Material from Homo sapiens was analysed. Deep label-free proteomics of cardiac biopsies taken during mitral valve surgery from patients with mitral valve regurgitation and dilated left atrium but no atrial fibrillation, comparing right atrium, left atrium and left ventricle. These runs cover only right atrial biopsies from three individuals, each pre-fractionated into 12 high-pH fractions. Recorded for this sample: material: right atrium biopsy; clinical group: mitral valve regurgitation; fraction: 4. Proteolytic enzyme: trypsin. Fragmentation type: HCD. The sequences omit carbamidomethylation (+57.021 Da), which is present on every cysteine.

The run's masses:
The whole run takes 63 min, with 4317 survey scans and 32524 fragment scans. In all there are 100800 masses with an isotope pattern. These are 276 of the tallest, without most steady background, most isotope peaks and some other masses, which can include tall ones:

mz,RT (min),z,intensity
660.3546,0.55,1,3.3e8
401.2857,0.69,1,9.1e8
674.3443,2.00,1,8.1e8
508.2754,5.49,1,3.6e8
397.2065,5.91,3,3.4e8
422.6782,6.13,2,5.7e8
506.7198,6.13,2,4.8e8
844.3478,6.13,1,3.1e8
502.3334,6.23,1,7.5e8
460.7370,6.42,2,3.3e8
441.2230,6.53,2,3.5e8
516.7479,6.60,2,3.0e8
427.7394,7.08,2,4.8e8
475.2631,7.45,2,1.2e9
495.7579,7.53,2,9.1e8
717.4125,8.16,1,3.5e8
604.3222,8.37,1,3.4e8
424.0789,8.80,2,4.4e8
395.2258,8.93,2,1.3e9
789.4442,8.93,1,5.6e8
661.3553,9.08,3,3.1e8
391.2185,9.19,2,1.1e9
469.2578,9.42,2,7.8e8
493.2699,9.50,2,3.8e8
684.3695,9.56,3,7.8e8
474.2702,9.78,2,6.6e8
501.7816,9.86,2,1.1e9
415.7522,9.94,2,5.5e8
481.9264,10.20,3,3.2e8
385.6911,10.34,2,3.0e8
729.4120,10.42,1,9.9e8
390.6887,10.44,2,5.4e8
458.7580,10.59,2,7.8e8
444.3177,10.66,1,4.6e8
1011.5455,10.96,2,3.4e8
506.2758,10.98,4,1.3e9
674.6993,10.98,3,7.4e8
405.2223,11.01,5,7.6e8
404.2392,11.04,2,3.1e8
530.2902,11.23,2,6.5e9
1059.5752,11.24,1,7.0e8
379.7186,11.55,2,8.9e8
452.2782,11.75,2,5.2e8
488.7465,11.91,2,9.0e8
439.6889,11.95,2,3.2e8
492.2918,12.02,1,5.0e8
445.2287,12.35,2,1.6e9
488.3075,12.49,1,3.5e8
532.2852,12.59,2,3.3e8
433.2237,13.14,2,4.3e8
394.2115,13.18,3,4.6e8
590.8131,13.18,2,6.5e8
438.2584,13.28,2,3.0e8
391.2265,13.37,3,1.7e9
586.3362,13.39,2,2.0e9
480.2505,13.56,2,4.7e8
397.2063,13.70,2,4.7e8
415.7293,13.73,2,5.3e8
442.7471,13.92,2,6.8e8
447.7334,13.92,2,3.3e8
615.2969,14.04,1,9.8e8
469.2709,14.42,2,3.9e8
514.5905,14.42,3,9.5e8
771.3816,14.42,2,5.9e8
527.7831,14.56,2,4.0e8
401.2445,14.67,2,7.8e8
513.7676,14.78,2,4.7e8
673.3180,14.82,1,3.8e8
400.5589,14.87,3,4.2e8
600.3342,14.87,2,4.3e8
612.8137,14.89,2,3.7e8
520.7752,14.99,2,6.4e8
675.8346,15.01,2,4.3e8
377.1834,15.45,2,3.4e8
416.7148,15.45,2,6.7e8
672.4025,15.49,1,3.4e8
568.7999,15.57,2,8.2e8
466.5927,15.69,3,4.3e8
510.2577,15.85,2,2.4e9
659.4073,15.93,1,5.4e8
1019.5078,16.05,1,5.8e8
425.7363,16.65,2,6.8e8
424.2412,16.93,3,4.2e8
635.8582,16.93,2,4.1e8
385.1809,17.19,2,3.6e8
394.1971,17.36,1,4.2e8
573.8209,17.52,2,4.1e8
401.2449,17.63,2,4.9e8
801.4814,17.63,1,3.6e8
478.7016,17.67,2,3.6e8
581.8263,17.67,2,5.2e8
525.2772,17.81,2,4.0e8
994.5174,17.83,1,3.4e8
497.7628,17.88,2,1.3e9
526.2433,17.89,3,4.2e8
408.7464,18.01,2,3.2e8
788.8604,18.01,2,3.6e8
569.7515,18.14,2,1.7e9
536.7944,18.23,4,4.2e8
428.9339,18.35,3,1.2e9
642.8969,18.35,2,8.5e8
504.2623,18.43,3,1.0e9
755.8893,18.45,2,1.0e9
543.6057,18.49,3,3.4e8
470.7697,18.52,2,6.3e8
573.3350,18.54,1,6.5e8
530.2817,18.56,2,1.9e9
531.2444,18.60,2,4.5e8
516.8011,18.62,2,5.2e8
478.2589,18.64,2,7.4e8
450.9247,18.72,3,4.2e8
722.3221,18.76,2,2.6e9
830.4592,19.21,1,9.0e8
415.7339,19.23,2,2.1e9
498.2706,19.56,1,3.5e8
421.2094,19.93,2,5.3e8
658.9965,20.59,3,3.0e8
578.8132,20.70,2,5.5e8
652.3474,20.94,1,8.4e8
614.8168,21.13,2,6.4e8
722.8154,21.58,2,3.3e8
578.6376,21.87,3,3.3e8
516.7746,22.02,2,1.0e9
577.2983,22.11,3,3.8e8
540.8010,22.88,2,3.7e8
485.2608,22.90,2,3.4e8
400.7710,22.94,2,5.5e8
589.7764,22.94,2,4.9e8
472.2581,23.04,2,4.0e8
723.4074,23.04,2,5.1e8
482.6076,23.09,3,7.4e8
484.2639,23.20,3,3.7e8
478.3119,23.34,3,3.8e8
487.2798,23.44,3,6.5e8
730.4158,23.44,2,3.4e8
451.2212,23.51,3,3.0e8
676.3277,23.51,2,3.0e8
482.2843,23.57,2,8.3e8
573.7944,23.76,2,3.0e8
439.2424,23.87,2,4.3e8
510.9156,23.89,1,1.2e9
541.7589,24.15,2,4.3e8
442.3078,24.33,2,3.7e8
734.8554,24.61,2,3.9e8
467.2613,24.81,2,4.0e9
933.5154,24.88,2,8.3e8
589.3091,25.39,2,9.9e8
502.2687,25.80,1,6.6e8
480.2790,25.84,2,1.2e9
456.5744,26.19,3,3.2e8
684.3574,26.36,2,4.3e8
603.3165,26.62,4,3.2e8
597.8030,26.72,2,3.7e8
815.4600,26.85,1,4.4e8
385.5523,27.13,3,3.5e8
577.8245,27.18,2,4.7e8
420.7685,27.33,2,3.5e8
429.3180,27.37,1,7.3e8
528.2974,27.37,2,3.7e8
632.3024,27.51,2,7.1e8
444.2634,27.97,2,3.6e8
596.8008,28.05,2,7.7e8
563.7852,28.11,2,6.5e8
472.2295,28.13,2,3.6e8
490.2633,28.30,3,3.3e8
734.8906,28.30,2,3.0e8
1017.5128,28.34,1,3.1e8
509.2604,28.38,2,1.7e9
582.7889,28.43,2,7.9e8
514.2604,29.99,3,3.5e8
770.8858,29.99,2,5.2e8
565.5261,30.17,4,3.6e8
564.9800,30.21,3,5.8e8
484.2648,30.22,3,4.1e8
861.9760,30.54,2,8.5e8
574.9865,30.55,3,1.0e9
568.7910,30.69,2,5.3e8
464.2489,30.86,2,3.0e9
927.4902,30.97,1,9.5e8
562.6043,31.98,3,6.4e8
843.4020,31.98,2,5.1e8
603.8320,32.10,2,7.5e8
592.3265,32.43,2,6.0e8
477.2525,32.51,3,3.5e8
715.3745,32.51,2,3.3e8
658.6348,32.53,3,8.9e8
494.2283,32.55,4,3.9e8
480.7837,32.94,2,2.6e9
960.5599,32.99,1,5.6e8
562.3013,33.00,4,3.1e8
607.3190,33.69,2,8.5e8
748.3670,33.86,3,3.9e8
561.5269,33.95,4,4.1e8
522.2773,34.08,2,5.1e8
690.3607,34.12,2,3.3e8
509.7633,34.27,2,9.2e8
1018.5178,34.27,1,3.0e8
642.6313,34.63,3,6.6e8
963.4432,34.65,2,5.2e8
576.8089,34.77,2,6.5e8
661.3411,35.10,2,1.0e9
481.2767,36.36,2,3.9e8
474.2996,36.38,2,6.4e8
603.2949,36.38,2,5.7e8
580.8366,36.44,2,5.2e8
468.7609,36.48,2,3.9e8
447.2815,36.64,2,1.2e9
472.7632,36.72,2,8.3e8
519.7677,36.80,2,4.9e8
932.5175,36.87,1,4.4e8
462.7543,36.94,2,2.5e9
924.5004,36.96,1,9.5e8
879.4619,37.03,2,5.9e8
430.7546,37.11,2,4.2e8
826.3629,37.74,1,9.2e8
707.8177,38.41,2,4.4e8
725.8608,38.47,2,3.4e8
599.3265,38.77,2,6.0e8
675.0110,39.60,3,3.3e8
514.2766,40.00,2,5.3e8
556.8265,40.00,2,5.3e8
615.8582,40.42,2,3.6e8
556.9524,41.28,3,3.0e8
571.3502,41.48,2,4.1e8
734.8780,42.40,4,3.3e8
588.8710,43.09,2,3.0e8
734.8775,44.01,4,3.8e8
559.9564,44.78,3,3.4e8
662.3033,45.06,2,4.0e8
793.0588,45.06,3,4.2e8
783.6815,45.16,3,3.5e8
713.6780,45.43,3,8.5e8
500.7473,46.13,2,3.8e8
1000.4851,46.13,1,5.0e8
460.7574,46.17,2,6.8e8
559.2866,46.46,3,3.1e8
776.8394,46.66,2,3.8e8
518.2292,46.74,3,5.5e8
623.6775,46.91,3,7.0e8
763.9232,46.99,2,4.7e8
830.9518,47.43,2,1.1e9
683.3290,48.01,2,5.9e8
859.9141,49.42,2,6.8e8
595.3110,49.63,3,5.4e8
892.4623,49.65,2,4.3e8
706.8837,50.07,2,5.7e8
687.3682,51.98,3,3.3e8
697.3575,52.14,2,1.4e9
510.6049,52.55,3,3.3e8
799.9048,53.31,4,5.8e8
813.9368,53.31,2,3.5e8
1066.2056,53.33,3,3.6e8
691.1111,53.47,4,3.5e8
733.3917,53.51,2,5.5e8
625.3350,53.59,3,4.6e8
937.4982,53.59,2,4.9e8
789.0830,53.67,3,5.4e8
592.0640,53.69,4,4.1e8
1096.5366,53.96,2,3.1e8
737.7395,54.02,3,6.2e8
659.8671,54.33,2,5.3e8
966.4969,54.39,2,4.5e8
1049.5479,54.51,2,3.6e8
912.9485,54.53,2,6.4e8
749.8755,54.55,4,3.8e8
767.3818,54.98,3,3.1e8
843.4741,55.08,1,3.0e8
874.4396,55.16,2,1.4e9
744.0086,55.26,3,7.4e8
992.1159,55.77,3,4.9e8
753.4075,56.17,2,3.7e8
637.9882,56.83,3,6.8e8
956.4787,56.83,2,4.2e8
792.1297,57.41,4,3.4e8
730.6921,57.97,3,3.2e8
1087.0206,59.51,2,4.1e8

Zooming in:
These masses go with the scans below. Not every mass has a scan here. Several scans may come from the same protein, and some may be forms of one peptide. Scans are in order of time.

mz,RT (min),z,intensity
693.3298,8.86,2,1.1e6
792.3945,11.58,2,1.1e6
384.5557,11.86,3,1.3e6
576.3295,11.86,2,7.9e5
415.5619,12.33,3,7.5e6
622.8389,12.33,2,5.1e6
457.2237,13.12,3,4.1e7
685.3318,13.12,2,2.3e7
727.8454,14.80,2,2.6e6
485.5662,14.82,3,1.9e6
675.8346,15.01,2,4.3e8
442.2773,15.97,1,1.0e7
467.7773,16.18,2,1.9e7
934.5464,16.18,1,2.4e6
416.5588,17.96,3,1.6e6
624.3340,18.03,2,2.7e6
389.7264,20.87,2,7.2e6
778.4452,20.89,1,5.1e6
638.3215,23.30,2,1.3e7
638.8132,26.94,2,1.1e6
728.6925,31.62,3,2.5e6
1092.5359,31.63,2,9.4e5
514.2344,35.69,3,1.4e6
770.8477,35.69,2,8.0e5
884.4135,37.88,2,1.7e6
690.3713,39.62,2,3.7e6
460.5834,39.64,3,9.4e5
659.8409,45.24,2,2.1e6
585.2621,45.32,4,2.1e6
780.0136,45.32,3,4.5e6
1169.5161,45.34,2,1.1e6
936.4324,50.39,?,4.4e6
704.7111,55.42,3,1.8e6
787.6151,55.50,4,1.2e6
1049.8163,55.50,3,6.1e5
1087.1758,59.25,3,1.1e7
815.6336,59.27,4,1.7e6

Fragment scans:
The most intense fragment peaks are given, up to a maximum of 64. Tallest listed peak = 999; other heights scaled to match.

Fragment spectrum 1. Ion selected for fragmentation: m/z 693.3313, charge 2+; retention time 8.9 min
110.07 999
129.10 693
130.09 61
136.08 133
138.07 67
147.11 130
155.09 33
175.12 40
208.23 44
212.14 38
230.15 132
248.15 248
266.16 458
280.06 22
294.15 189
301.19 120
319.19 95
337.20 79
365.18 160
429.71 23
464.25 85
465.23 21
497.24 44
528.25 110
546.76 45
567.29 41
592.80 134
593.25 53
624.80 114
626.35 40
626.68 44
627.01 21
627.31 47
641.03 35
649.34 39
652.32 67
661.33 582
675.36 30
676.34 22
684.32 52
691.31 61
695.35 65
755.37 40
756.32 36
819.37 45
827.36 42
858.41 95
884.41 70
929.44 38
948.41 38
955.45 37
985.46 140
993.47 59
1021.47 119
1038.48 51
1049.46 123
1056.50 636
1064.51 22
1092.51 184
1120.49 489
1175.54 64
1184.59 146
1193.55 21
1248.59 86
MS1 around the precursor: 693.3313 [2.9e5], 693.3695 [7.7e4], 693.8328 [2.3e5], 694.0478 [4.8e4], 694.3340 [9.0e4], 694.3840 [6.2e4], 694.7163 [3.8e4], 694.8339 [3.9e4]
Explained peaks:
mz,ion
110.07,immonium H
129.10,y1-H2O
1056.50,y9-CH4SO
661.33,precursor-CH4SO++
1120.49,y9
266.16,b2
248.15,b2-H2O
294.15,y2
1092.51,b9
365.18,y3
1184.59,y10-CH4SO
985.46,y8-CH4SO
592.80,y10-CH4SO++
136.08,immonium Y
230.15,y2-CH4SO
147.11,y1
1049.46,y8
301.19,y3-CH4SO
1021.47,b8
624.80,y10++
528.25,y4
858.41,b7
319.19,b3-H2O
1248.59,y10
464.25,y4-CH4SO
337.20,b3
884.41,y7-CH4SO
695.35,b6
1175.54,b10-CH4SO
130.09,y1-NH3
691.31,y5
993.47,a8
684.32,precursor-H2O++
627.31,y5-CH4SO
819.37,y6
546.76,b9++
567.29,b5
755.37,y6-CH4SO
948.41,y7
429.71,b7++
1064.51,a9
Candidate: HKATEQYYAM(ox)K
Estimated confidence: near certain, 99%

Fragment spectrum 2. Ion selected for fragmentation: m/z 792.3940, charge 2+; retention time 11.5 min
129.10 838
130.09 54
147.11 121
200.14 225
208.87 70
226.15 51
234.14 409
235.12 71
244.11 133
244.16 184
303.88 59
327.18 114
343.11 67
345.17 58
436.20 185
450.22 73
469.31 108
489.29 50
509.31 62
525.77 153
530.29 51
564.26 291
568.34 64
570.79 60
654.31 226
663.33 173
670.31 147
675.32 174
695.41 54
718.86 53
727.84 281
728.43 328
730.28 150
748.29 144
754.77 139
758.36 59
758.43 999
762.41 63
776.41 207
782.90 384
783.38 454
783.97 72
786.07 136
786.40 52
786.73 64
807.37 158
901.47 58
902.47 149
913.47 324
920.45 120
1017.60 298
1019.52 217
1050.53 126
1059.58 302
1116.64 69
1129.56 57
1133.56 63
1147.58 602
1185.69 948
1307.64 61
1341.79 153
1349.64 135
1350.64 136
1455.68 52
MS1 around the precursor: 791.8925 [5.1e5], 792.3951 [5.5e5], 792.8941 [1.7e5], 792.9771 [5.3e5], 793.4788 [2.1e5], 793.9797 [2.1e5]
Explained peaks:
mz,ion
129.10,y1-H2O
1147.58,y10
783.38,precursor-NH3++
234.14,y2
913.47,y8
564.26,y5
727.84,y12++
654.31,y11++
1019.52,b8
776.41,y7
436.20,b3
675.32,b11++
663.33,y6
807.37,b6
525.77,y9++
670.31,b5
1350.64,b11 13C
1349.64,b11
1050.53,y9
147.11,y1
920.45,b7
450.22,y4
235.12,PH internal
1133.56,b9
345.17,y3-H2O
1129.56,y10-H2O
130.09,y1-NH3
Candidate: KFCPHHLVNSESK picked at isotope +1
Estimated confidence: near certain, 99%

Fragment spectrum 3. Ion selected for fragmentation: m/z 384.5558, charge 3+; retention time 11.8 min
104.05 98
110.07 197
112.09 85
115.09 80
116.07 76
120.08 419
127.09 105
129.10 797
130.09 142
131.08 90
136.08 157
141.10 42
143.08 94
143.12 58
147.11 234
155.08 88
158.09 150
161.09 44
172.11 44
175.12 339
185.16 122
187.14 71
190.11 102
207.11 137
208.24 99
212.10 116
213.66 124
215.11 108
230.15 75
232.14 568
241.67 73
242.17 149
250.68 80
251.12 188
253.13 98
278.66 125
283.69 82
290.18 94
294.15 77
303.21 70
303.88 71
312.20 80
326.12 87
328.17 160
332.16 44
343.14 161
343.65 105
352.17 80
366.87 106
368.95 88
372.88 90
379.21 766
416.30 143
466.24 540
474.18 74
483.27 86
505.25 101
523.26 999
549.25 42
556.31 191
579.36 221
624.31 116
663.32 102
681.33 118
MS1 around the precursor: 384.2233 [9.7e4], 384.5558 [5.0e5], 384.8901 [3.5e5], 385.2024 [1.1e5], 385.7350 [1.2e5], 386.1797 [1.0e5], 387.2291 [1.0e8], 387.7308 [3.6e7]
Explained peaks:
mz,ion
523.26,y5
129.10,b2++
379.21,y3
232.14,y2
466.24,y4
120.08,immonium F
175.12,y1
158.09,y1-NH3
681.33,y7
624.31,y6
215.11,y2-NH3
663.32,y7-H2O
190.11,y3++
505.25,y5-H2O
253.13,y5-H2O++
112.09,immonium R-NH3
230.15,KT internal
332.16,y7-H2O++
Candidate: KKTLGTGSFGR
Estimated confidence: near certain, 99%

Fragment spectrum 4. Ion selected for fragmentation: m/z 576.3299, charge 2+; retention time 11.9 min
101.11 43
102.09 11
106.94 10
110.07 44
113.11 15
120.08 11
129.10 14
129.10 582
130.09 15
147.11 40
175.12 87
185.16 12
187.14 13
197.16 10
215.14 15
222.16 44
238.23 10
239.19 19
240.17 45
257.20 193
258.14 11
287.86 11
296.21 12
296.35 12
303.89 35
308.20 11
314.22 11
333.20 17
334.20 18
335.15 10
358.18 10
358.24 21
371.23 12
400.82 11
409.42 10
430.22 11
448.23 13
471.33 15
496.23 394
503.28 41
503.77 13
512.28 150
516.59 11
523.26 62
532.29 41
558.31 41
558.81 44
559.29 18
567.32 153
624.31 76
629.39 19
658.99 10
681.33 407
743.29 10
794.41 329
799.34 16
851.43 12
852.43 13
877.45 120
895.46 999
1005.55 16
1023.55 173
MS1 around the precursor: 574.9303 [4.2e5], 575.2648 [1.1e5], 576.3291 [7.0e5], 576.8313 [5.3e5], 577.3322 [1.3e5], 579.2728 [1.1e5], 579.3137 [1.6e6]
The same neutral mass as scan 3, at another charge and at about the same time. Recurring here: scan 3's y1, y5, y6 and y7.
Explained peaks:
mz,ion
895.46,y9
681.33,y7
794.41,y8
257.20,b2
1023.55,y10
567.32,precursor-H2O++
512.28,y10++
877.45,y9-H2O
175.12,y1
624.31,y6
523.26,y5
240.17,b2-NH3
101.11,a1
503.28,y10-H2O++
358.24,b3
239.19,b2-H2O
629.39,b6
1005.55,y10-H2O
471.33,b4
215.14,TL internal
448.23,y9++
503.77,y10-NH3++
187.14,TL-CO internal
120.08,immonium F
Candidate: KKTLGTGSFGR
Estimated confidence: near certain, 99%

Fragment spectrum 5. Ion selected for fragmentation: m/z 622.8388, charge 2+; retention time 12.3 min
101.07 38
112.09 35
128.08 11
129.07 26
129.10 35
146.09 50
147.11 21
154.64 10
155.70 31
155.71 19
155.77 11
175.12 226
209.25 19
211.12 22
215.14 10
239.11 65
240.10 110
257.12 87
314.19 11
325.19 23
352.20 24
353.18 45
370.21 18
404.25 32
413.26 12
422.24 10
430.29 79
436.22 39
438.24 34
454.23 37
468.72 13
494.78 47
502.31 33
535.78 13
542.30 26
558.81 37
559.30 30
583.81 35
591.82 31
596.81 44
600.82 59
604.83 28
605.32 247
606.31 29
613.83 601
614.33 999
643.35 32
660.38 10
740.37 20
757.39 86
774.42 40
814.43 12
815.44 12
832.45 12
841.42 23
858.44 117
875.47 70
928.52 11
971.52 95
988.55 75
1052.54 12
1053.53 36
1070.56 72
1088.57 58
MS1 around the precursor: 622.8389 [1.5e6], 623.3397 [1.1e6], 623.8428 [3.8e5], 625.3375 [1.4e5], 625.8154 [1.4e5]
Explained peaks:
mz,ion
614.33,precursor-NH3++
613.83,precursor-H2O++
175.12,y1
858.44,y7-NH3
240.10,b2-NH3
971.52,y8-NH3
257.12,b2
757.39,y6-NH3
430.29,y3
988.55,y8
1070.56,b9
875.47,y7
239.11,b2-H2O
494.78,y8++
353.18,b3-NH3
774.42,y6
101.07,a1
454.23,b4-NH3
558.81,y9++
1053.53,b9-NH3
112.09,immonium R-NH3
438.24,y7++
643.35,y5-NH3
542.30,y4-NH3
352.20,b3-H2O
370.21,b3
535.78,b9++
413.26,y3-NH3
1052.54,b9-H2O
314.19,y2-NH3
215.14,LT internal
660.38,y5
Candidate: QQLTNTEVRR
Estimated confidence: near certain, 99%

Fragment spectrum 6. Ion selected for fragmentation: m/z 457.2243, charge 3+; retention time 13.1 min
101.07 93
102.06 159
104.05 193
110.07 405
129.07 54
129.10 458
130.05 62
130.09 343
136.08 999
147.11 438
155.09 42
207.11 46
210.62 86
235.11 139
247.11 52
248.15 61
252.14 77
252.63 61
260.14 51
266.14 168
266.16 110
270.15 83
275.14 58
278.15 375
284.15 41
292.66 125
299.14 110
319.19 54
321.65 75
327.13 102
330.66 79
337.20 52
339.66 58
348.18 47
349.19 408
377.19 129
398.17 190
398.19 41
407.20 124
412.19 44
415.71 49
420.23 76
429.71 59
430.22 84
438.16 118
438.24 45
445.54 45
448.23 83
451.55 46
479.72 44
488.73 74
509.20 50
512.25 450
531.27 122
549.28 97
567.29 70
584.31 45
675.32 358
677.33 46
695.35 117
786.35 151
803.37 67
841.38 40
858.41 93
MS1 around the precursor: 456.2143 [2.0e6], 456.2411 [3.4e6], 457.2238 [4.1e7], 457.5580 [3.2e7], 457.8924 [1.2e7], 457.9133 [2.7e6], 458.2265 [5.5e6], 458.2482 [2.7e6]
Compared with scan 1, this peptide measures about 16.00 Da lighter. Recurring here: that scan's b2, b3, b5, b6, b7, b7++ and y1. Shifted by that mass: scan 1's y2 to 278.15, y3 to 349.19, y4 to 512.25, y5 to 675.32, y6 to 803.37.
Explained peaks:
mz,ion
136.08,immonium Y
129.10,y1-H2O
512.25,y4
147.11,y1
349.19,y3
110.07,immonium H
278.15,y2
675.32,y5
130.09,y1-NH3
104.05,immonium M
398.17,YYA internal
102.06,immonium E
786.35,y6-NH3
235.11,YA internal
695.35,b6
299.14,YY-CO internal
266.16,b2
327.13,YY internal
549.28,b5-H2O
101.07,immonium Q
858.41,b7
210.62,b4-H2O++
420.23,b4-H2O
567.29,b5
803.37,y6
248.15,b2-H2O
429.71,b7++
275.14,b5-H2O++
339.66,b6-NH3++
319.19,b3-H2O
337.20,b3
260.14,y2-H2O
348.18,b6++
207.11,YA-CO internal
677.33,b6-H2O
451.55,precursor-NH3+++
438.24,b4
284.15,b5++
841.38,b7-NH3
Candidate: HKATEQYYAMK
Estimated confidence: near certain, 99%

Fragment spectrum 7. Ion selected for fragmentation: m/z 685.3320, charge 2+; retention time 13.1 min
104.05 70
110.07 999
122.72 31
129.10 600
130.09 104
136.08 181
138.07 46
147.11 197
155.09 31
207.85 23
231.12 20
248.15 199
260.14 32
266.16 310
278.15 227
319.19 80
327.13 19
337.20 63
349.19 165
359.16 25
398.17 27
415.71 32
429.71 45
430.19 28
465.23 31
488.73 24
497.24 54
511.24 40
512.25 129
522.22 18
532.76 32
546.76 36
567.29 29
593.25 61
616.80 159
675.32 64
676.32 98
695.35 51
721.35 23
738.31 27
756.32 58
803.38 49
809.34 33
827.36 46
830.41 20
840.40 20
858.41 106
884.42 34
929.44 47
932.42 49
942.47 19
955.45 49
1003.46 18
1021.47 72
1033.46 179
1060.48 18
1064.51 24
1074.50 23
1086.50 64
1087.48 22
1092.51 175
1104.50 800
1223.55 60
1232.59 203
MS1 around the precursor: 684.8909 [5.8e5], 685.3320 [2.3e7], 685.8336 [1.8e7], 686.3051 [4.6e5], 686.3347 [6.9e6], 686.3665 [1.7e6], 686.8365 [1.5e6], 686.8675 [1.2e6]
Same neutral mass as scan 6, at another charge and at about the same time. Shared peaks include scan 6's b7, b7++, y1, y2, y3, y4, y5 and y6.
Explained peaks:
mz,ion
110.07,immonium H
1104.50,y9
129.10,y1-H2O
266.16,b2
278.15,y2
1232.59,y10
248.15,b2-H2O
147.11,y1
136.08,immonium Y
1033.46,y8
1092.51,b9
349.19,y3
616.80,y10++
512.25,y4
858.41,b7
130.09,y1-NH3
676.32,precursor-H2O++
319.19,b3-H2O
1021.47,b8
104.05,immonium M
675.32,y5
1086.50,y9-H2O
337.20,b3
1223.55,b10
695.35,b6
803.38,y6
932.42,y7
429.71,b7++
511.24,b8++
546.76,b9++
260.14,y2-H2O
567.29,b5
430.19,ATEQ internal
398.17,YYA internal
359.16,TEQ internal
1064.51,a9
1074.50,b9-H2O
1087.48,y9-NH3
840.40,b7-H2O
830.41,a7
327.13,YY internal
522.22,TEQY internal
1003.46,b8-H2O
Candidate: HKATEQYYAMK
Estimated confidence: near certain, 99%

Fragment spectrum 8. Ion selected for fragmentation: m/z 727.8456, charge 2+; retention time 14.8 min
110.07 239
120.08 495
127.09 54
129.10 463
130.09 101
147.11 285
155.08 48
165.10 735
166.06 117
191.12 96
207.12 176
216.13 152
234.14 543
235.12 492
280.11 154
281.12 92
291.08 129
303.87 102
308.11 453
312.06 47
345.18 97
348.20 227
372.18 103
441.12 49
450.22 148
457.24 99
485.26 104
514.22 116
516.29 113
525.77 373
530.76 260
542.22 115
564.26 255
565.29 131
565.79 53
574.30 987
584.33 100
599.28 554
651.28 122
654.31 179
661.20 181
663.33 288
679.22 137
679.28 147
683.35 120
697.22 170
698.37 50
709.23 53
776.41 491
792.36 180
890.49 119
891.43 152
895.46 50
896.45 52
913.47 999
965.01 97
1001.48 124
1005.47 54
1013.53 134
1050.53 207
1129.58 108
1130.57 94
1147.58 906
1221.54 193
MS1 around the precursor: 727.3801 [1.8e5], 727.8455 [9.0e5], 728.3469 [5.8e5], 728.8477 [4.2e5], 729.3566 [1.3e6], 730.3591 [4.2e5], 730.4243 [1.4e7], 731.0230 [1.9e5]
Explained peaks:
mz,ion
913.47,y8
574.30,y10++
1147.58,y10
234.14,y2
120.08,immonium F
235.12,PH internal
776.41,y7
129.10,y1-H2O
308.11,b2
525.77,y9++
663.33,y6
147.11,y1
564.26,y5
110.07,immonium H
1050.53,y9
1221.54,b10
792.36,b6
654.31,y11++
207.12,PH-CO internal
280.11,a2
891.43,b7
216.13,y2-H2O
450.22,y4
679.28,b5
565.29,y10-H2O++
651.28,a5
514.22,a4
542.22,b4
1129.58,y10-H2O
485.26,PHHL internal
372.18,PHH internal
130.09,y1-NH3
584.33,PHHLV internal
457.24,y8++
345.18,y3-H2O
1130.57,y10-NH3
1005.47,b8
565.79,y10-NH3++
896.45,y8-NH3
698.37,PHHLVN internal
895.46,y8-H2O
Candidate: FCPHHLVNSESK
Estimated confidence: near certain, 99%

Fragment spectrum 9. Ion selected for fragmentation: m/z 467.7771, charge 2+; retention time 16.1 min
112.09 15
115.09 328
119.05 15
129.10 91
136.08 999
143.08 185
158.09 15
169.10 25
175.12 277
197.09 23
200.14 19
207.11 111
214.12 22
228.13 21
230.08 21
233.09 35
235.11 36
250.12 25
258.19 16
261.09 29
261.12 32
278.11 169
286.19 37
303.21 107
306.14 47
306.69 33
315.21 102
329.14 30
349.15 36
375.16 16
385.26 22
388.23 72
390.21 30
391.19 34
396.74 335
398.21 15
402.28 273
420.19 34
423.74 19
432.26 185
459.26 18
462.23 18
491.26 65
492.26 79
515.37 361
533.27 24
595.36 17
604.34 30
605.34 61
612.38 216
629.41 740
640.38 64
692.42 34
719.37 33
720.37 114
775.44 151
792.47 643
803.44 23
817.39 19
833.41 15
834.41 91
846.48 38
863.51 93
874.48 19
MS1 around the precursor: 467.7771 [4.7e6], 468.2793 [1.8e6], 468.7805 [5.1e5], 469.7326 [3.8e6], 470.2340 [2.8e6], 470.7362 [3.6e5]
Explained peaks:
mz,ion
136.08,immonium Y
629.41,y5
792.47,y6
515.37,y4
396.74,y6++
115.09,a2
175.12,y1
402.28,y3
612.38,y5-NH3
432.26,y7++
143.08,b2
278.11,YN internal
775.44,y6-NH3
207.11,AY-CO internal
303.21,y2
315.21,y5++
863.51,y7
388.23,y6-NH3++
306.14,b3
846.48,y7-NH3
286.19,y2-NH3
349.15,AYN internal
235.11,AY internal
391.19,YNL internal
420.19,b4
306.69,y5-NH3++
250.12,YN-CO internal
533.27,b5
385.26,y3-NH3
228.13,NL internal
423.74,y7-NH3++
200.14,NL-CO internal
462.23,AYNL internal
459.26,precursor-NH3++
258.19,y4++
112.09,immonium R-NH3
158.09,y1-NH3
Candidate: AAYNLVKR
Estimated confidence: near certain, 99%

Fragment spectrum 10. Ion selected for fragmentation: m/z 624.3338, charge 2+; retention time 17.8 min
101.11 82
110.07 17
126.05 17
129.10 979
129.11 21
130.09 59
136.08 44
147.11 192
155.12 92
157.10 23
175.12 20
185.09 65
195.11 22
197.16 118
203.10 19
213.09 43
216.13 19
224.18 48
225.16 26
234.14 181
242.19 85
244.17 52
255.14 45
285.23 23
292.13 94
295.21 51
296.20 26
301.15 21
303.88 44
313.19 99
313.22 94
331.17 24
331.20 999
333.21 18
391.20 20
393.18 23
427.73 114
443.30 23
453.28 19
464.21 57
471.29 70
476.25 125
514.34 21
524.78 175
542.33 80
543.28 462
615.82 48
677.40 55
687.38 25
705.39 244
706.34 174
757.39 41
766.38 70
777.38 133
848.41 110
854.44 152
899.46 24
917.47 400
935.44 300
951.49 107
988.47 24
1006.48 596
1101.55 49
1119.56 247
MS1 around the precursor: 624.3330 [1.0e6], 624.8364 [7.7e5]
Explained peaks:
mz,ion
331.20,y3
129.10,y1-H2O
1006.48,y10
543.28,y5
917.47,b9
935.44,y9
1119.56,y11
705.39,b7
147.11,y1
234.14,y2
706.34,y6
777.38,y7
848.41,y8
313.19,y3-H2O
313.22,b3
242.19,b2
101.11,a1
542.33,b6
471.29,b5
185.09,PS internal
130.09,y1-NH3
677.40,a7
295.21,b3-H2O
1101.55,b11
224.18,b2-H2O
615.82,precursor-NH3++
136.08,immonium Y
213.09,PD internal
296.20,b3-NH3
225.16,b2-NH3
687.38,b7-H2O
899.46,b9-H2O
988.47,y10-H2O
285.23,a3
393.18,SAAY internal
157.10,PS-CO internal
443.30,a5
514.34,a6
301.15,ASAA internal
216.13,y2-H2O
453.28,b5-H2O
Candidate: KLASAAYPDPSK
Estimated confidence: near certain, 99%

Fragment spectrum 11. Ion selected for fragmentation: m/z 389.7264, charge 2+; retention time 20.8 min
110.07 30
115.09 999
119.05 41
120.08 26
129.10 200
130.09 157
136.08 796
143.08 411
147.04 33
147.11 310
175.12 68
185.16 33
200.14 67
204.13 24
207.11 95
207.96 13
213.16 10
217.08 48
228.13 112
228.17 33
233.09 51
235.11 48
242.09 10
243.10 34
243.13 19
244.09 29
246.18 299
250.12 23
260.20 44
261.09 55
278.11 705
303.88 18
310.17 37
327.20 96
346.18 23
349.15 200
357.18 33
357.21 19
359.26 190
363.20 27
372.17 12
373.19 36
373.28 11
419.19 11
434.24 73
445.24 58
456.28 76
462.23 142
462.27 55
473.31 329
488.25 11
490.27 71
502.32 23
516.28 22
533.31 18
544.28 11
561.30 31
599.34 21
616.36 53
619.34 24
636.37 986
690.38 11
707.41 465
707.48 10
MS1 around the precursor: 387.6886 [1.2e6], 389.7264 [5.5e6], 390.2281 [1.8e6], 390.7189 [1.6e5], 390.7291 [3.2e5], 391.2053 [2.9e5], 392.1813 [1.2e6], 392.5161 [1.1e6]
Relative to scan 9, this peptide measures about 156.10 Da lighter. The peaks in common include scan 9's b2. Shifted by that mass: that scan's y2 to 147.11 (y1 here), y3 to 246.18 (y2 here), y4 to 359.26 (y3 here), y5 to 473.31 (y4 here), y6 to 636.37 (y5 here).
Explained peaks:
mz,ion
115.09,a2
636.37,y5
136.08,immonium Y
278.11,YN internal
707.41,y6
143.08,b2
473.31,y4
147.11,y1
246.18,y2
129.10,y1-H2O
349.15,AYN internal
359.26,y3
130.09,y1-NH3
462.23,AYNL internal
228.13,NL internal
327.20,NLV internal
207.11,AY-CO internal
456.28,y4-NH3
490.27,YNLV internal
200.14,NL-CO internal
235.11,AY internal
310.17,y5-NH3++
185.16,LV-CO internal
228.17,y2-H2O
619.34,y5-NH3
250.12,YN-CO internal
690.38,y6-NH3
213.16,LV internal
Candidate: AAYNLVK
Estimated confidence: near certain, 99%

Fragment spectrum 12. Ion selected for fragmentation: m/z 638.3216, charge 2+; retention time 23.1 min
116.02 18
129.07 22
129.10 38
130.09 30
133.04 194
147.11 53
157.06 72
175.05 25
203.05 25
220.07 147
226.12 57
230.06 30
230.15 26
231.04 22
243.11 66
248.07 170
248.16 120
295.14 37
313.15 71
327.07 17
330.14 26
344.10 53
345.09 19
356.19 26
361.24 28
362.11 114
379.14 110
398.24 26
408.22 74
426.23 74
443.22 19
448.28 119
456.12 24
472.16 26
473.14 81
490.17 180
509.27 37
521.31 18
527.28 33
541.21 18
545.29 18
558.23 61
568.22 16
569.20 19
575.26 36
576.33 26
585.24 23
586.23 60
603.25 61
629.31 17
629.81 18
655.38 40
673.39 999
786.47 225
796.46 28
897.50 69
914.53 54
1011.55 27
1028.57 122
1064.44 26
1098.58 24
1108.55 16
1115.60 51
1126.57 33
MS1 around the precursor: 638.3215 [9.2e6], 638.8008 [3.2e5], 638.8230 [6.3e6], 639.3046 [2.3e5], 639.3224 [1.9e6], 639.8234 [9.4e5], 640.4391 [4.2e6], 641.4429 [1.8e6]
Explained peaks:
mz,ion
673.39,y6
786.47,y7
133.04,a1
490.17,b4
248.07,b2
220.07,a2
1028.57,y9
248.16,y2
448.28,y4
362.11,b3
473.14,b4-NH3
426.23,LPQS internal
313.15,PQS internal
897.50,y8-NH3
243.11,NQ internal
603.25,b5
586.23,b5-NH3
226.12,PQ internal
914.53,y8
344.10,b3-H2O
147.11,y1
1115.60,y10
655.38,y6-H2O
129.10,y1-H2O
295.14,PQS-H2O internal
575.26,a5
527.28,PQSIT internal
130.09,y1-NH3
230.06,b2-H2O
361.24,y3
1011.55,y9-NH3
472.16,b4-H2O
576.33,y5
230.15,y2-H2O
356.19,NQL internal
330.14,SNQ internal
1098.58,y10-NH3
585.24,b5-H2O
345.09,b3-NH3
443.22,SNQL internal
629.81,precursor-NH3++
629.31,precursor-H2O++
Candidate: CSNQLPQSITK
Estimated confidence: near certain, 99%

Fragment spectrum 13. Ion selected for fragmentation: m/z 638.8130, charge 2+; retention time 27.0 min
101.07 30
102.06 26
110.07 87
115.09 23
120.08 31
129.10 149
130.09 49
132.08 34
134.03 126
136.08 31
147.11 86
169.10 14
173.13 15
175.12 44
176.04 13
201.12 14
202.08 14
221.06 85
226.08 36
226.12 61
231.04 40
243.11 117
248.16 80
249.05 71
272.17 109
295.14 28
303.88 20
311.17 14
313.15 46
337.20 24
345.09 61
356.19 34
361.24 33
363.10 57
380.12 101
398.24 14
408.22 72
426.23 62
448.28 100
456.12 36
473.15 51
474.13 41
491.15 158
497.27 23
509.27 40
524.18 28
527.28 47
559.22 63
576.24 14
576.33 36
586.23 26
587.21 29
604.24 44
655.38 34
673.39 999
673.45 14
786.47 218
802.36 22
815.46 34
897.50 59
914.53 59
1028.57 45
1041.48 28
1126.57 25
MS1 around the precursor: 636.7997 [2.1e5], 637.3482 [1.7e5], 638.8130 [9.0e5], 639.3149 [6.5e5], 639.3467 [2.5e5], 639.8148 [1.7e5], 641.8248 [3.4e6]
Explained peaks: no assignments
Candidate: unidentified

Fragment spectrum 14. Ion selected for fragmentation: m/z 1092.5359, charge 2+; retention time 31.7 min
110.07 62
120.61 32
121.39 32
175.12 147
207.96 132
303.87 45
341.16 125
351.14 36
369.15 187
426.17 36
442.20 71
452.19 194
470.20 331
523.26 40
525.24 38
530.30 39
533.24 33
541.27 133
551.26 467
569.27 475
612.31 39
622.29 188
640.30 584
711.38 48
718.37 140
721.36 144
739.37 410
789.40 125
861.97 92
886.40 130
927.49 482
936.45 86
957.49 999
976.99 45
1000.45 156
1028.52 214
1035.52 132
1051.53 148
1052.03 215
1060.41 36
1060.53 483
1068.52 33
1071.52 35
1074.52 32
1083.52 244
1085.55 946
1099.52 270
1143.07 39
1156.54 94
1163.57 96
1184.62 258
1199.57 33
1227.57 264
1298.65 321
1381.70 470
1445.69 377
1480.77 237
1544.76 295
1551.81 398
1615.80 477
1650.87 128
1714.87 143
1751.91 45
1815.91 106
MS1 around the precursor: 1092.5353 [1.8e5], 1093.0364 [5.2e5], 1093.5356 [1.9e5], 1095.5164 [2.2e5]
Explained peaks:
mz,ion
957.49,y10
1085.55,y12
640.30,b7
1060.53,precursor-CH4SO++
1615.80,y17
569.27,b6
1381.70,y15-CH4SO
551.26,b6-H2O
739.37,b8
1551.81,y17-CH4SO
1445.69,y15
470.20,b5
1298.65,y14
1544.76,y16
1099.52,b11
1227.57,b13
1184.62,y13
1083.52,precursor-H2O++
1480.77,y16-CH4SO
1028.52,y11
452.19,b5-H2O
622.29,b7-H2O
369.15,b4
1000.45,b10
175.12,y1
721.36,b8-H2O
1714.87,y18
718.37,y7
541.27,a6
1035.52,b11-CH4SO
886.40,b9
1650.87,y18-CH4SO
341.16,a4
789.40,y8
1815.91,y19
1163.57,b13-CH4SO
1156.54,b12
936.45,b10-CH4SO
442.20,a5
110.07,immonium H
711.38,a8
976.99,y20++
1751.91,y19-CH4SO
530.30,y5
612.31,a7
351.14,b4-H2O
1071.52,a11
1199.57,a13
1068.52,y12-NH3
Candidate: SGSHTVAVM(ox)NVGAPAAGMNAAVR
Estimated confidence: near certain, 99%

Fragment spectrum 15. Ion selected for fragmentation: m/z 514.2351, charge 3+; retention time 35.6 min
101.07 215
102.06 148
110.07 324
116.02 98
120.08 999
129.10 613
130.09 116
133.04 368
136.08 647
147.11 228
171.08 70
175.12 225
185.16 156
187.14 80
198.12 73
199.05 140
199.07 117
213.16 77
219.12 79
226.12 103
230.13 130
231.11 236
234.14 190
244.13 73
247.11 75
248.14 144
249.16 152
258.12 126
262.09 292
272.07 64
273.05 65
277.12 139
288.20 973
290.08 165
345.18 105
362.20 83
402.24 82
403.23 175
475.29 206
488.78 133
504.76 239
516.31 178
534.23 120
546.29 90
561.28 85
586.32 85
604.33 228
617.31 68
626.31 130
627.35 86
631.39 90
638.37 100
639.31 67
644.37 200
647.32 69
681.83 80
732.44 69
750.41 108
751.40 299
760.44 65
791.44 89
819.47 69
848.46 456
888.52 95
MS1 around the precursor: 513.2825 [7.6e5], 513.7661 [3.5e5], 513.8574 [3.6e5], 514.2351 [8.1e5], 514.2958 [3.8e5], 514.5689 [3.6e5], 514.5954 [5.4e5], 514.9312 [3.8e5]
Explained peaks:
mz,ion
120.08,immonium F
288.20,y2
848.46,y7
133.04,a1
262.09,a2
175.12,y1
101.07,immonium Q
644.37,y5
516.31,y4
403.23,y3
290.08,b2
102.06,immonium E
488.78,y8++
626.31,y10++
546.29,y9++
791.44,y6
627.35,y5-NH3
681.83,y11-H2O++
244.13,N(deam)K internal
617.31,y10-H2O++
272.07,b2-H2O
Candidate: CECN(deam)KGFQLDLR
Estimated confidence: near certain, 99%

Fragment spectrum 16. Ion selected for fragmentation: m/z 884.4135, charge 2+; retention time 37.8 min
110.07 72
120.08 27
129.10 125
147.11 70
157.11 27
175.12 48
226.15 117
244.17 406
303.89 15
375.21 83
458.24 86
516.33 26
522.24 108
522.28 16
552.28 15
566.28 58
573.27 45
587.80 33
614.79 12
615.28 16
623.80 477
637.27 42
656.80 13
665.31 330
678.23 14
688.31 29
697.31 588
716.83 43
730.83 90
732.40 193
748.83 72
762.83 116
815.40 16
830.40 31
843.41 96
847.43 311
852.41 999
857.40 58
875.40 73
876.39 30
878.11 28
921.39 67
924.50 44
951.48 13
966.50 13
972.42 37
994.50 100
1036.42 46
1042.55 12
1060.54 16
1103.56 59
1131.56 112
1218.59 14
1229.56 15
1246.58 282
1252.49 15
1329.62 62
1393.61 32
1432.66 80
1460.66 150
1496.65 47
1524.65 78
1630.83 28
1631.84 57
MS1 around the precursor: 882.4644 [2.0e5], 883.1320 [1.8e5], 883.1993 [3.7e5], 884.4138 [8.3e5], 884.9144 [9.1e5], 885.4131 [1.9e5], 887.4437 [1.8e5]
Explained peaks:
mz,ion
852.41,precursor-CH4SO++
697.31,b11++
623.80,b10++
244.17,y2
847.43,b7
1246.58,b10
732.40,b6
1460.66,b12-CH4SO
129.10,y1-H2O
226.15,y2-H2O
762.83,b12++
1131.56,b9
522.24,y4
994.50,b8
458.24,y4-CH4SO
375.21,y3
1524.65,b12
875.40,precursor-H2O++
110.07,immonium H
147.11,y1
921.39,y7
1329.62,b11-CH4SO
1103.56,a9
566.28,b9++
857.40,y7-CH4SO
1036.42,y8
573.27,y5-CH4SO
637.27,y5
972.42,y8-CH4SO
1393.61,b11
830.40,b7-NH3
688.31,b11-H2O++
120.08,immonium F
516.33,b4
615.28,b10-NH3++
1252.49,y10
1229.56,b10-NH3
1218.59,a10
966.50,a8
614.79,b10-H2O++
Candidate: RVFITDDFHDM(ox)MPK
Estimated confidence: near certain, 99%

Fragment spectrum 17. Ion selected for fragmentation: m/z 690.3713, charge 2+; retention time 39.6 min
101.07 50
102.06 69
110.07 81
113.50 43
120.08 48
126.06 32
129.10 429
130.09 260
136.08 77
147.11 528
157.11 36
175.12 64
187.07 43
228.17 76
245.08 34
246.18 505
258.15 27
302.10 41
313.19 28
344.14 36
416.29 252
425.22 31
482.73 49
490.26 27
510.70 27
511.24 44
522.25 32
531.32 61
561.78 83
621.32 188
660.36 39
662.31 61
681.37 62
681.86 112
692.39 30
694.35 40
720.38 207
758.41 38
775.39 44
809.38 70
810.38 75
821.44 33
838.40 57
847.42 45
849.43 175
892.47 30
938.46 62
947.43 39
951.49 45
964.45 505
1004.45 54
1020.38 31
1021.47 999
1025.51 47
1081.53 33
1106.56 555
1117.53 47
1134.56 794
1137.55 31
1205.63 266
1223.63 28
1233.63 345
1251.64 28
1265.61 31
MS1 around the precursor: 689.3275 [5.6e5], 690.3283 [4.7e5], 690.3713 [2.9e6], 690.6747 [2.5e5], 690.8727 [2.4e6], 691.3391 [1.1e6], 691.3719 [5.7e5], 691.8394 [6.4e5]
Explained peaks:
mz,ion
1021.47,b9
1134.56,b10
1106.56,a10
147.11,y1
246.18,y2
964.45,b8
129.10,y1-H2O
1233.63,b11
1205.63,a11
130.09,y1-NH3
416.29,y4
720.38,b6
621.32,b5
849.43,b7
681.86,precursor-NH3++
228.17,y2-H2O
681.37,precursor-H2O++
531.32,y5
1004.45,b9-NH3
482.73,b8++
120.08,immonium F
1117.53,b10-NH3
511.24,b9++
302.10,Q(deam)DG internal
947.43,b8-NH3
660.36,y6
344.14,VQ(deam)D internal
245.08,Q(deam)D internal
522.25,b4
425.22,b7++
692.39,a6
1223.63,y11
Candidate: RFSMVVQ(deam)DGIVK
Estimated confidence: near certain, 99%

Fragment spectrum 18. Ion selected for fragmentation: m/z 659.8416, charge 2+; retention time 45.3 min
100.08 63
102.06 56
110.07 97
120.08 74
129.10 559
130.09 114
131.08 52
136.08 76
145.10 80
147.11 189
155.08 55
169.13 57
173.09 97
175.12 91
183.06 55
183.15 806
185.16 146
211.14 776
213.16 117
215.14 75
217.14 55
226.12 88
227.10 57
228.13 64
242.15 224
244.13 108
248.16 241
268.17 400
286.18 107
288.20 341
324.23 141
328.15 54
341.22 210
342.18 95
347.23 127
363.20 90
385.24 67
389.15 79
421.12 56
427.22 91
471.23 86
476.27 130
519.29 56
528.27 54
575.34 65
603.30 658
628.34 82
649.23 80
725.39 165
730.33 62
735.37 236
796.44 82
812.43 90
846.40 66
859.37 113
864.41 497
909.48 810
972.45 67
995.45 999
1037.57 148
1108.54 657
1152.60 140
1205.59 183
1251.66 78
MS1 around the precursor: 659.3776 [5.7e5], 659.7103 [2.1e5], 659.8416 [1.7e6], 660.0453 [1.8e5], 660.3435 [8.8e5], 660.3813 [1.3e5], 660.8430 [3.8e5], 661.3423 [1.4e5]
Explained peaks:
mz,ion
995.45,y8
183.15,a2
211.14,b2
603.30,y10++
1108.54,y9
129.10,y1-H2O
864.41,y7
248.16,y2
735.37,y6
147.11,y1
1205.59,y10
324.23,b3
476.27,y4
347.23,y3
130.09,y1-NH3
342.18,PLM internal
471.23,PLME internal
389.15,ECV internal
972.45,b8
846.40,y7-H2O
575.34,y5
730.33,PLMECV internal
102.06,immonium E
421.12,MEC internal
Candidate: LPLMECVQ(deam)VTK
Estimated confidence: near certain, 99%

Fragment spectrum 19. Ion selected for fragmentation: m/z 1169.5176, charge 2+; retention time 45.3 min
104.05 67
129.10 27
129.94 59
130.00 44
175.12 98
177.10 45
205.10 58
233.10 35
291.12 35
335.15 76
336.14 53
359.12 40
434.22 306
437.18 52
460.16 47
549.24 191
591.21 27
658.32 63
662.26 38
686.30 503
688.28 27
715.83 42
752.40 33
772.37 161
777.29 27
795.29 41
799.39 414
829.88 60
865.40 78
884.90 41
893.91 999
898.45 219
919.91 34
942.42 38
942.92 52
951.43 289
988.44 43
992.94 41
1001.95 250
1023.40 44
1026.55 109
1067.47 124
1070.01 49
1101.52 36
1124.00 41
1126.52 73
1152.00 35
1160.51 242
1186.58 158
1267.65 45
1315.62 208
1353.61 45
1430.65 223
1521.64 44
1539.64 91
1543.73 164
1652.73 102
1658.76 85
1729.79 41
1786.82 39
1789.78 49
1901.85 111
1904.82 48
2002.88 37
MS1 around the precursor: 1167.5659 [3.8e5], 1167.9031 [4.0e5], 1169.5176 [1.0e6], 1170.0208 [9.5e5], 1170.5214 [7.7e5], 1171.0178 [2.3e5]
Explained peaks:
mz,ion
893.91,y15++
686.30,y5
799.39,y6
434.22,y3
951.43,y16++
1001.95,y17++
1160.51,precursor-H2O++
1430.65,y11
898.45,y7
1315.62,y10
549.24,y4
1543.73,y12
772.37,y12++
1186.58,y9
1067.47,y18++
1901.85,y16
1026.55,y8
1652.73,b15
175.12,y1
1539.64,b14
1658.76,y13
865.40,y14++
335.15,y2
104.05,immonium M
658.32,y10++
829.88,y13++
205.10,b2
336.14,b3
942.92,y16-NH3++
437.18,b4
1789.78,b16
1904.82,b17
177.10,a2
1521.64,b14-H2O
1023.40,b10
715.83,y11++
992.94,y17-H2O++
795.29,b8
884.90,y15-H2O++
1729.79,y14
359.12,N(deam)GAD internal
1786.82,y15
662.26,b7-H2O
942.42,y16-H2O++
2002.88,y17
233.10,MT internal
777.29,b8-H2O
Candidate: GFMTN(deam)GADIDECKVIHDVCR
Estimated confidence: near certain, 99%

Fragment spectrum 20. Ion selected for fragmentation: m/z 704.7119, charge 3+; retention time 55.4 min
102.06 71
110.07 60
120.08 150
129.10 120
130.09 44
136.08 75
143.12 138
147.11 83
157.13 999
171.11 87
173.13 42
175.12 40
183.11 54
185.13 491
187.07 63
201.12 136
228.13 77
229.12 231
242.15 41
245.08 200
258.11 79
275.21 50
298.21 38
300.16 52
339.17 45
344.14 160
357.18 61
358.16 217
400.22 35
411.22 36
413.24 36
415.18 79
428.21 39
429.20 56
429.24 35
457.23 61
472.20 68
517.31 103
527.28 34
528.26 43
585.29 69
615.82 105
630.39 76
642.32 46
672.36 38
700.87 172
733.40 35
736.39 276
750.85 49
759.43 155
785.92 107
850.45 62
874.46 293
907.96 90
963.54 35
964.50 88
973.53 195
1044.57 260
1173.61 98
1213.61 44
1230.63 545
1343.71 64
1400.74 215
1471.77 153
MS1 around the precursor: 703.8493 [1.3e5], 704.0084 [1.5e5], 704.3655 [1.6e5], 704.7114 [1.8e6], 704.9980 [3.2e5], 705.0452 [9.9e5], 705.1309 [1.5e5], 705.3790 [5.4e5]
Explained peaks:
mz,ion
157.13,a2
1230.63,y11
185.13,b2
874.46,y7
736.39,y14++
1044.57,y9
229.12,LD internal
358.16,LDE internal
1400.74,y13
245.08,DE internal
973.53,y8
700.87,y13++
344.14,DEV internal
759.43,y6
1471.77,y14
143.12,VA-CO internal
201.12,LD-CO internal
129.10,y1-H2O
785.92,y15++
615.82,y11++
517.31,y4
1173.61,y10
907.96,y17++
964.50,y18++
171.11,VA internal
147.11,y1
415.18,DEVA internal
258.11,GEA internal
228.13,LN internal
630.39,y5
102.06,immonium E
472.20,DELN internal
1343.71,y12
187.07,GE internal
850.45,y16++
357.18,ELN internal
457.23,LDEV internal
300.16,EVA internal
275.21,y2
339.17,ELN-H2O internal
130.09,y1-NH3
1213.61,y11-NH3
242.15,AGL internal
298.21,b3
672.36,y12++
413.24,b4
Candidate: AILDEVAGLGEAVDELNQKK
Estimated confidence: near certain, 99%

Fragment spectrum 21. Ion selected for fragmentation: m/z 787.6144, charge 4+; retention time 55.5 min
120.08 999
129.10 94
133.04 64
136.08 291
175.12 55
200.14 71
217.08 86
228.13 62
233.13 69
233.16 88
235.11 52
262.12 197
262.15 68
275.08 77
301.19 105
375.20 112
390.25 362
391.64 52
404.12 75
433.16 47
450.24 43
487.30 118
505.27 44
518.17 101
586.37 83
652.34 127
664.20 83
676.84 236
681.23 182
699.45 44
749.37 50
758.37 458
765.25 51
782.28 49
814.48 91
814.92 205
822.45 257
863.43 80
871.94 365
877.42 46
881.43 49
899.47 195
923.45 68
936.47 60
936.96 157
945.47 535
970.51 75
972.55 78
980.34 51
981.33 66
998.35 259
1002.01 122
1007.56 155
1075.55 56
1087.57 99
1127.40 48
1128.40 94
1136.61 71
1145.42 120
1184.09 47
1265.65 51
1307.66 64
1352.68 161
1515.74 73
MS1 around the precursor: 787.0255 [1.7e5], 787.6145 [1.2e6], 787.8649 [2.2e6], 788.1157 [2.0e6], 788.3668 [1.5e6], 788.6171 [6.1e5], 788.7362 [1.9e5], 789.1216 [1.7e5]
Explained peaks:
mz,ion
120.08,immonium F
945.47,y16++
758.37,y13++
871.94,y15++
390.25,y3
136.08,immonium Y
998.35,b8
822.45,y7
676.84,y12++
814.92,y14++
262.12,FN internal
681.23,b5
1352.68,y12
936.96,y16-NH3++
1007.56,y9
652.34,y5
1002.01,y17++
1145.42,b9
375.20,IFN internal
518.17,b4
129.10,y1-H2O
1128.40,b9-NH3
217.08,TD internal
664.20,b5-NH3
863.43,y15-NH3++
275.08,b2
404.12,b3
1515.74,y13
200.14,NL-CO internal
1136.61,y10
981.33,b8-NH3
133.04,a1
228.13,NL internal
936.47,y16-H2O++
1075.55,y18++
1265.65,y11
765.25,b6-NH3
980.34,b8-H2O
749.37,y13-H2O++
782.28,b6
1127.40,b9-H2O
877.42,y22+++
505.27,y4
Candidate: CNENYTTDFIFNLYSEEGKGIFDSRK
Estimated confidence: near certain, 99%

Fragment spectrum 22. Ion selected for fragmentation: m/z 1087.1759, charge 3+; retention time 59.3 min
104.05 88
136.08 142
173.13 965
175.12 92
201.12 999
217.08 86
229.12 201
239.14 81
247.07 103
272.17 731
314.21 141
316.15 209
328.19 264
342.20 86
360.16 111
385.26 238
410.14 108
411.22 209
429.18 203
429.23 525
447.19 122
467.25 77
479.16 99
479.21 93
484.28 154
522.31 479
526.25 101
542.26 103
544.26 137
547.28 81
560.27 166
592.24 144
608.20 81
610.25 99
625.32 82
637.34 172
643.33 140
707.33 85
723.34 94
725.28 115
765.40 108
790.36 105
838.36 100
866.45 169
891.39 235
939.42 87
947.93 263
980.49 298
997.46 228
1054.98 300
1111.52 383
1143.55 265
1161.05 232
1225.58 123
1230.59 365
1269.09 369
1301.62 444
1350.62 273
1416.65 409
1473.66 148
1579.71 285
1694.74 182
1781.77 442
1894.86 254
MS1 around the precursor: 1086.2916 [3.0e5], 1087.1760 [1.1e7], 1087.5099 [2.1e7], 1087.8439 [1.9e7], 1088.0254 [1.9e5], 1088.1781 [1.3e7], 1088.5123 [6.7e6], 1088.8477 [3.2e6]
Explained peaks:
mz,ion
201.12,b2
173.13,a2
272.17,y2
429.23,b4
522.31,y4
1301.62,y11
1781.77,y15
1416.65,y12
1111.52,y19++
1269.09,y22++
1230.59,y10
1054.98,y18++
980.49,y8
1579.71,y13
1350.62,y23++
1143.55,y9
328.19,VLD internal
947.93,y16++
1894.86,y16
385.26,y3
891.39,y15++
1161.05,y20++
997.46,y17++
316.15,SEV internal
411.22,b4-H2O
229.12,ID internal
1694.74,y14
637.34,y5
866.45,y7
560.27,b5
1473.66,y25++
136.08,immonium Y
314.21,b3
1225.58,y21++
360.16,IDM internal
765.40,y6
410.14,DMY internal
790.36,y13++
247.07,DM internal
542.26,b5-H2O
723.34,b6
479.21,YSEV internal
175.12,y1
104.05,immonium M
939.42,b8
342.20,LID internal
217.08,SE internal
Candidate: SLIDMYSEVLDVLSDYDASYNTQDHLPR
Estimated confidence: near certain, 99%

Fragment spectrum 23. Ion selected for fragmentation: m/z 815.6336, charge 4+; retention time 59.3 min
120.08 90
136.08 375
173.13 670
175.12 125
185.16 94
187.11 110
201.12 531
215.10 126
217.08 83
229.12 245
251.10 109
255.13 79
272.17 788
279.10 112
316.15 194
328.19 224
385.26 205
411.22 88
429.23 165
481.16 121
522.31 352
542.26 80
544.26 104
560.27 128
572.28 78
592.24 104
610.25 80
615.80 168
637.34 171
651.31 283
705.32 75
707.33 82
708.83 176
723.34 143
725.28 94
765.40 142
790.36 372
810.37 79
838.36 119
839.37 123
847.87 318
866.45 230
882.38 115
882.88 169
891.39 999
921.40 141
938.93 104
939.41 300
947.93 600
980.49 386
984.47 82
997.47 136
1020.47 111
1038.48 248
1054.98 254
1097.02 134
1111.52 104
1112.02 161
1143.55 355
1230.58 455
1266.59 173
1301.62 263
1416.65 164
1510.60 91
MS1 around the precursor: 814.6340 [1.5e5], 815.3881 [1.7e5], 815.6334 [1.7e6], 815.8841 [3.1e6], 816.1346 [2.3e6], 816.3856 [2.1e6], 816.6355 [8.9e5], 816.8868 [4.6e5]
Same neutral mass as scan 22, in a different charge state and at about the same time. The peaks in common include that scan's y11, y12, y13++, y15++, y16++, y17++, y18++ and y19++.
Explained peaks:
mz,ion
891.39,y15++
272.17,y2
173.13,a2
947.93,y16++
201.12,b2
1230.58,y10
980.49,y8
136.08,immonium Y
790.36,y13++
1143.55,y9
522.31,y4
847.87,y14++
939.41,b8
651.31,y11++
1301.62,y11
1054.98,y18++
1038.48,b9
229.12,ID internal
866.45,y7
328.19,VLD internal
385.26,y3
316.15,SEV internal
708.83,y12++
1266.59,b11
637.34,y5
882.88,y15-NH3++
615.80,y10++
429.23,b4
1416.65,y12
1112.02,y19++ 13C
723.34,b6
765.40,y6
921.40,b8-H2O
997.47,y17++
560.27,b5
215.10,DV internal
175.12,y1
839.37,y14-NH3++
481.16,SDYD internal
882.38,y15-H2O++
279.10,DY internal
1020.47,y26+++
187.11,DV-CO internal
251.10,YS internal
1111.52,y19++
938.93,y16-H2O++
411.22,b4-H2O
217.08,SE internal
542.26,b5-H2O
810.37,b7
572.28,y9++
705.32,b6-H2O
Candidate: SLIDMYSEVLDVLSDYDASYNTQDHLPR
Estimated confidence: near certain, 99%

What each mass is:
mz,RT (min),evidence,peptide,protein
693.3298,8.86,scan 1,HKATEQYYAM(ox)K,PRKACB
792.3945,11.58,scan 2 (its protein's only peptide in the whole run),KFCPHHLVNSESK picked at isotope +1,DCAF8 (rests on one peptide)
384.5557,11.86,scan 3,KKTLGTGSFGR,PRKACB
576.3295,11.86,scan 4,KKTLGTGSFGR,PRKACB
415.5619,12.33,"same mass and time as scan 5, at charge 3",QQLTNTEVRR,OPA1
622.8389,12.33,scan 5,QQLTNTEVRR,OPA1
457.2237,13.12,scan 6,HKATEQYYAMK,PRKACB
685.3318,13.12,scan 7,HKATEQYYAMK,PRKACB
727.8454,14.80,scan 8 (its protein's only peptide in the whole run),FCPHHLVNSESK,DCAF8 (rests on one peptide)
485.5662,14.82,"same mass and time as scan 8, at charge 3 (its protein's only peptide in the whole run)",FCPHHLVNSESK,DCAF8 (rests on one peptide)
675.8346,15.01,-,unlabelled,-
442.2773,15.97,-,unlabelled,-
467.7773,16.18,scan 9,AAYNLVKR,PFKM
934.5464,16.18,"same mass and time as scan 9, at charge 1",AAYNLVKR,PFKM
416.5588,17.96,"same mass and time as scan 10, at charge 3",KLASAAYPDPSK,YARS1
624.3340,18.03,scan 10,KLASAAYPDPSK,YARS1
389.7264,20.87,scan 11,AAYNLVK,PFKM
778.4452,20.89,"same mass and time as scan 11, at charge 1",AAYNLVK,PFKM
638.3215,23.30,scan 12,CSNQLPQSITK,FBN1
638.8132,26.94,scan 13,unlabelled,-
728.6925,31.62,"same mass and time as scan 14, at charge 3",SGSHTVAVM(ox)NVGAPAAGMNAAVR,PFKM
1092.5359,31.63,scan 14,SGSHTVAVM(ox)NVGAPAAGMNAAVR,PFKM
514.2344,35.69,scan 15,CECN(deam)KGFQLDLR,FBN1
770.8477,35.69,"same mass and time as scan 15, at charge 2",CECN(deam)KGFQLDLR,FBN1
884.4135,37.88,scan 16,RVFITDDFHDM(ox)MPK,HSP90B1
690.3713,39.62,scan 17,RFSMVVQ(deam)DGIVK,PRDX5
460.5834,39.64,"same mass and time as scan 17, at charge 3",RFSMVVQ(deam)DGIVK,PRDX5
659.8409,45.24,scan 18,LPLMECVQ(deam)VTK,PFKM
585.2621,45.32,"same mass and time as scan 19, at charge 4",GFMTN(deam)GADIDECKVIHDVCR,FBN1
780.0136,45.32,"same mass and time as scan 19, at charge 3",GFMTN(deam)GADIDECKVIHDVCR,FBN1
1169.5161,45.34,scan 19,GFMTN(deam)GADIDECKVIHDVCR,FBN1
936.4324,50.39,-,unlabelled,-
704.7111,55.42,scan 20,AILDEVAGLGEAVDELNQKK,SYNE1
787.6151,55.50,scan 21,CNENYTTDFIFNLYSEEGKGIFDSRK,PFKM
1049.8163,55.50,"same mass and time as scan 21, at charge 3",CNENYTTDFIFNLYSEEGKGIFDSRK,PFKM
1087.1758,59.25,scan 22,SLIDMYSEVLDVLSDYDASYNTQDHLPR,OPA1
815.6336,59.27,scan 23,SLIDMYSEVLDVLSDYDASYNTQDHLPR,OPA1

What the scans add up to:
- Scans 1, 3, 4, 6 and 7: 2 peptides of cAMP-dependent protein kinase catalytic subunit beta (PRKACB, P22694). These scans cover residues 47-57 and 63-73 of its 351 residues.
- Scans 2 and 8: 2 peptides of DDB1- and CUL4-associated factor 8 (DCAF8, Q5TAQ9). These scans cover residues 375-387 of its 597 residues.
- Scans 5, 22 and 23: 2 peptides of Dynamin-like GTPase OPA1, mitochondrial (OPA1, O60313). These scans cover residues 263-290 and 896-905 of its 960 residues.
- Scans 9, 11, 14, 18 and 21: 5 peptides of ATP-dependent 6-phosphofructokinase, muscle type (PFKM, P08237). These scans cover residues 101-108, 346-356, 398-420 and 631-656 of its 780 residues.
- Scans 12, 15 and 19: 3 peptides of Fibrillin-1 (FBN1, P35555). These scans cover residues 345-355, 474-485 and 2395-2414 of its 2871 residues.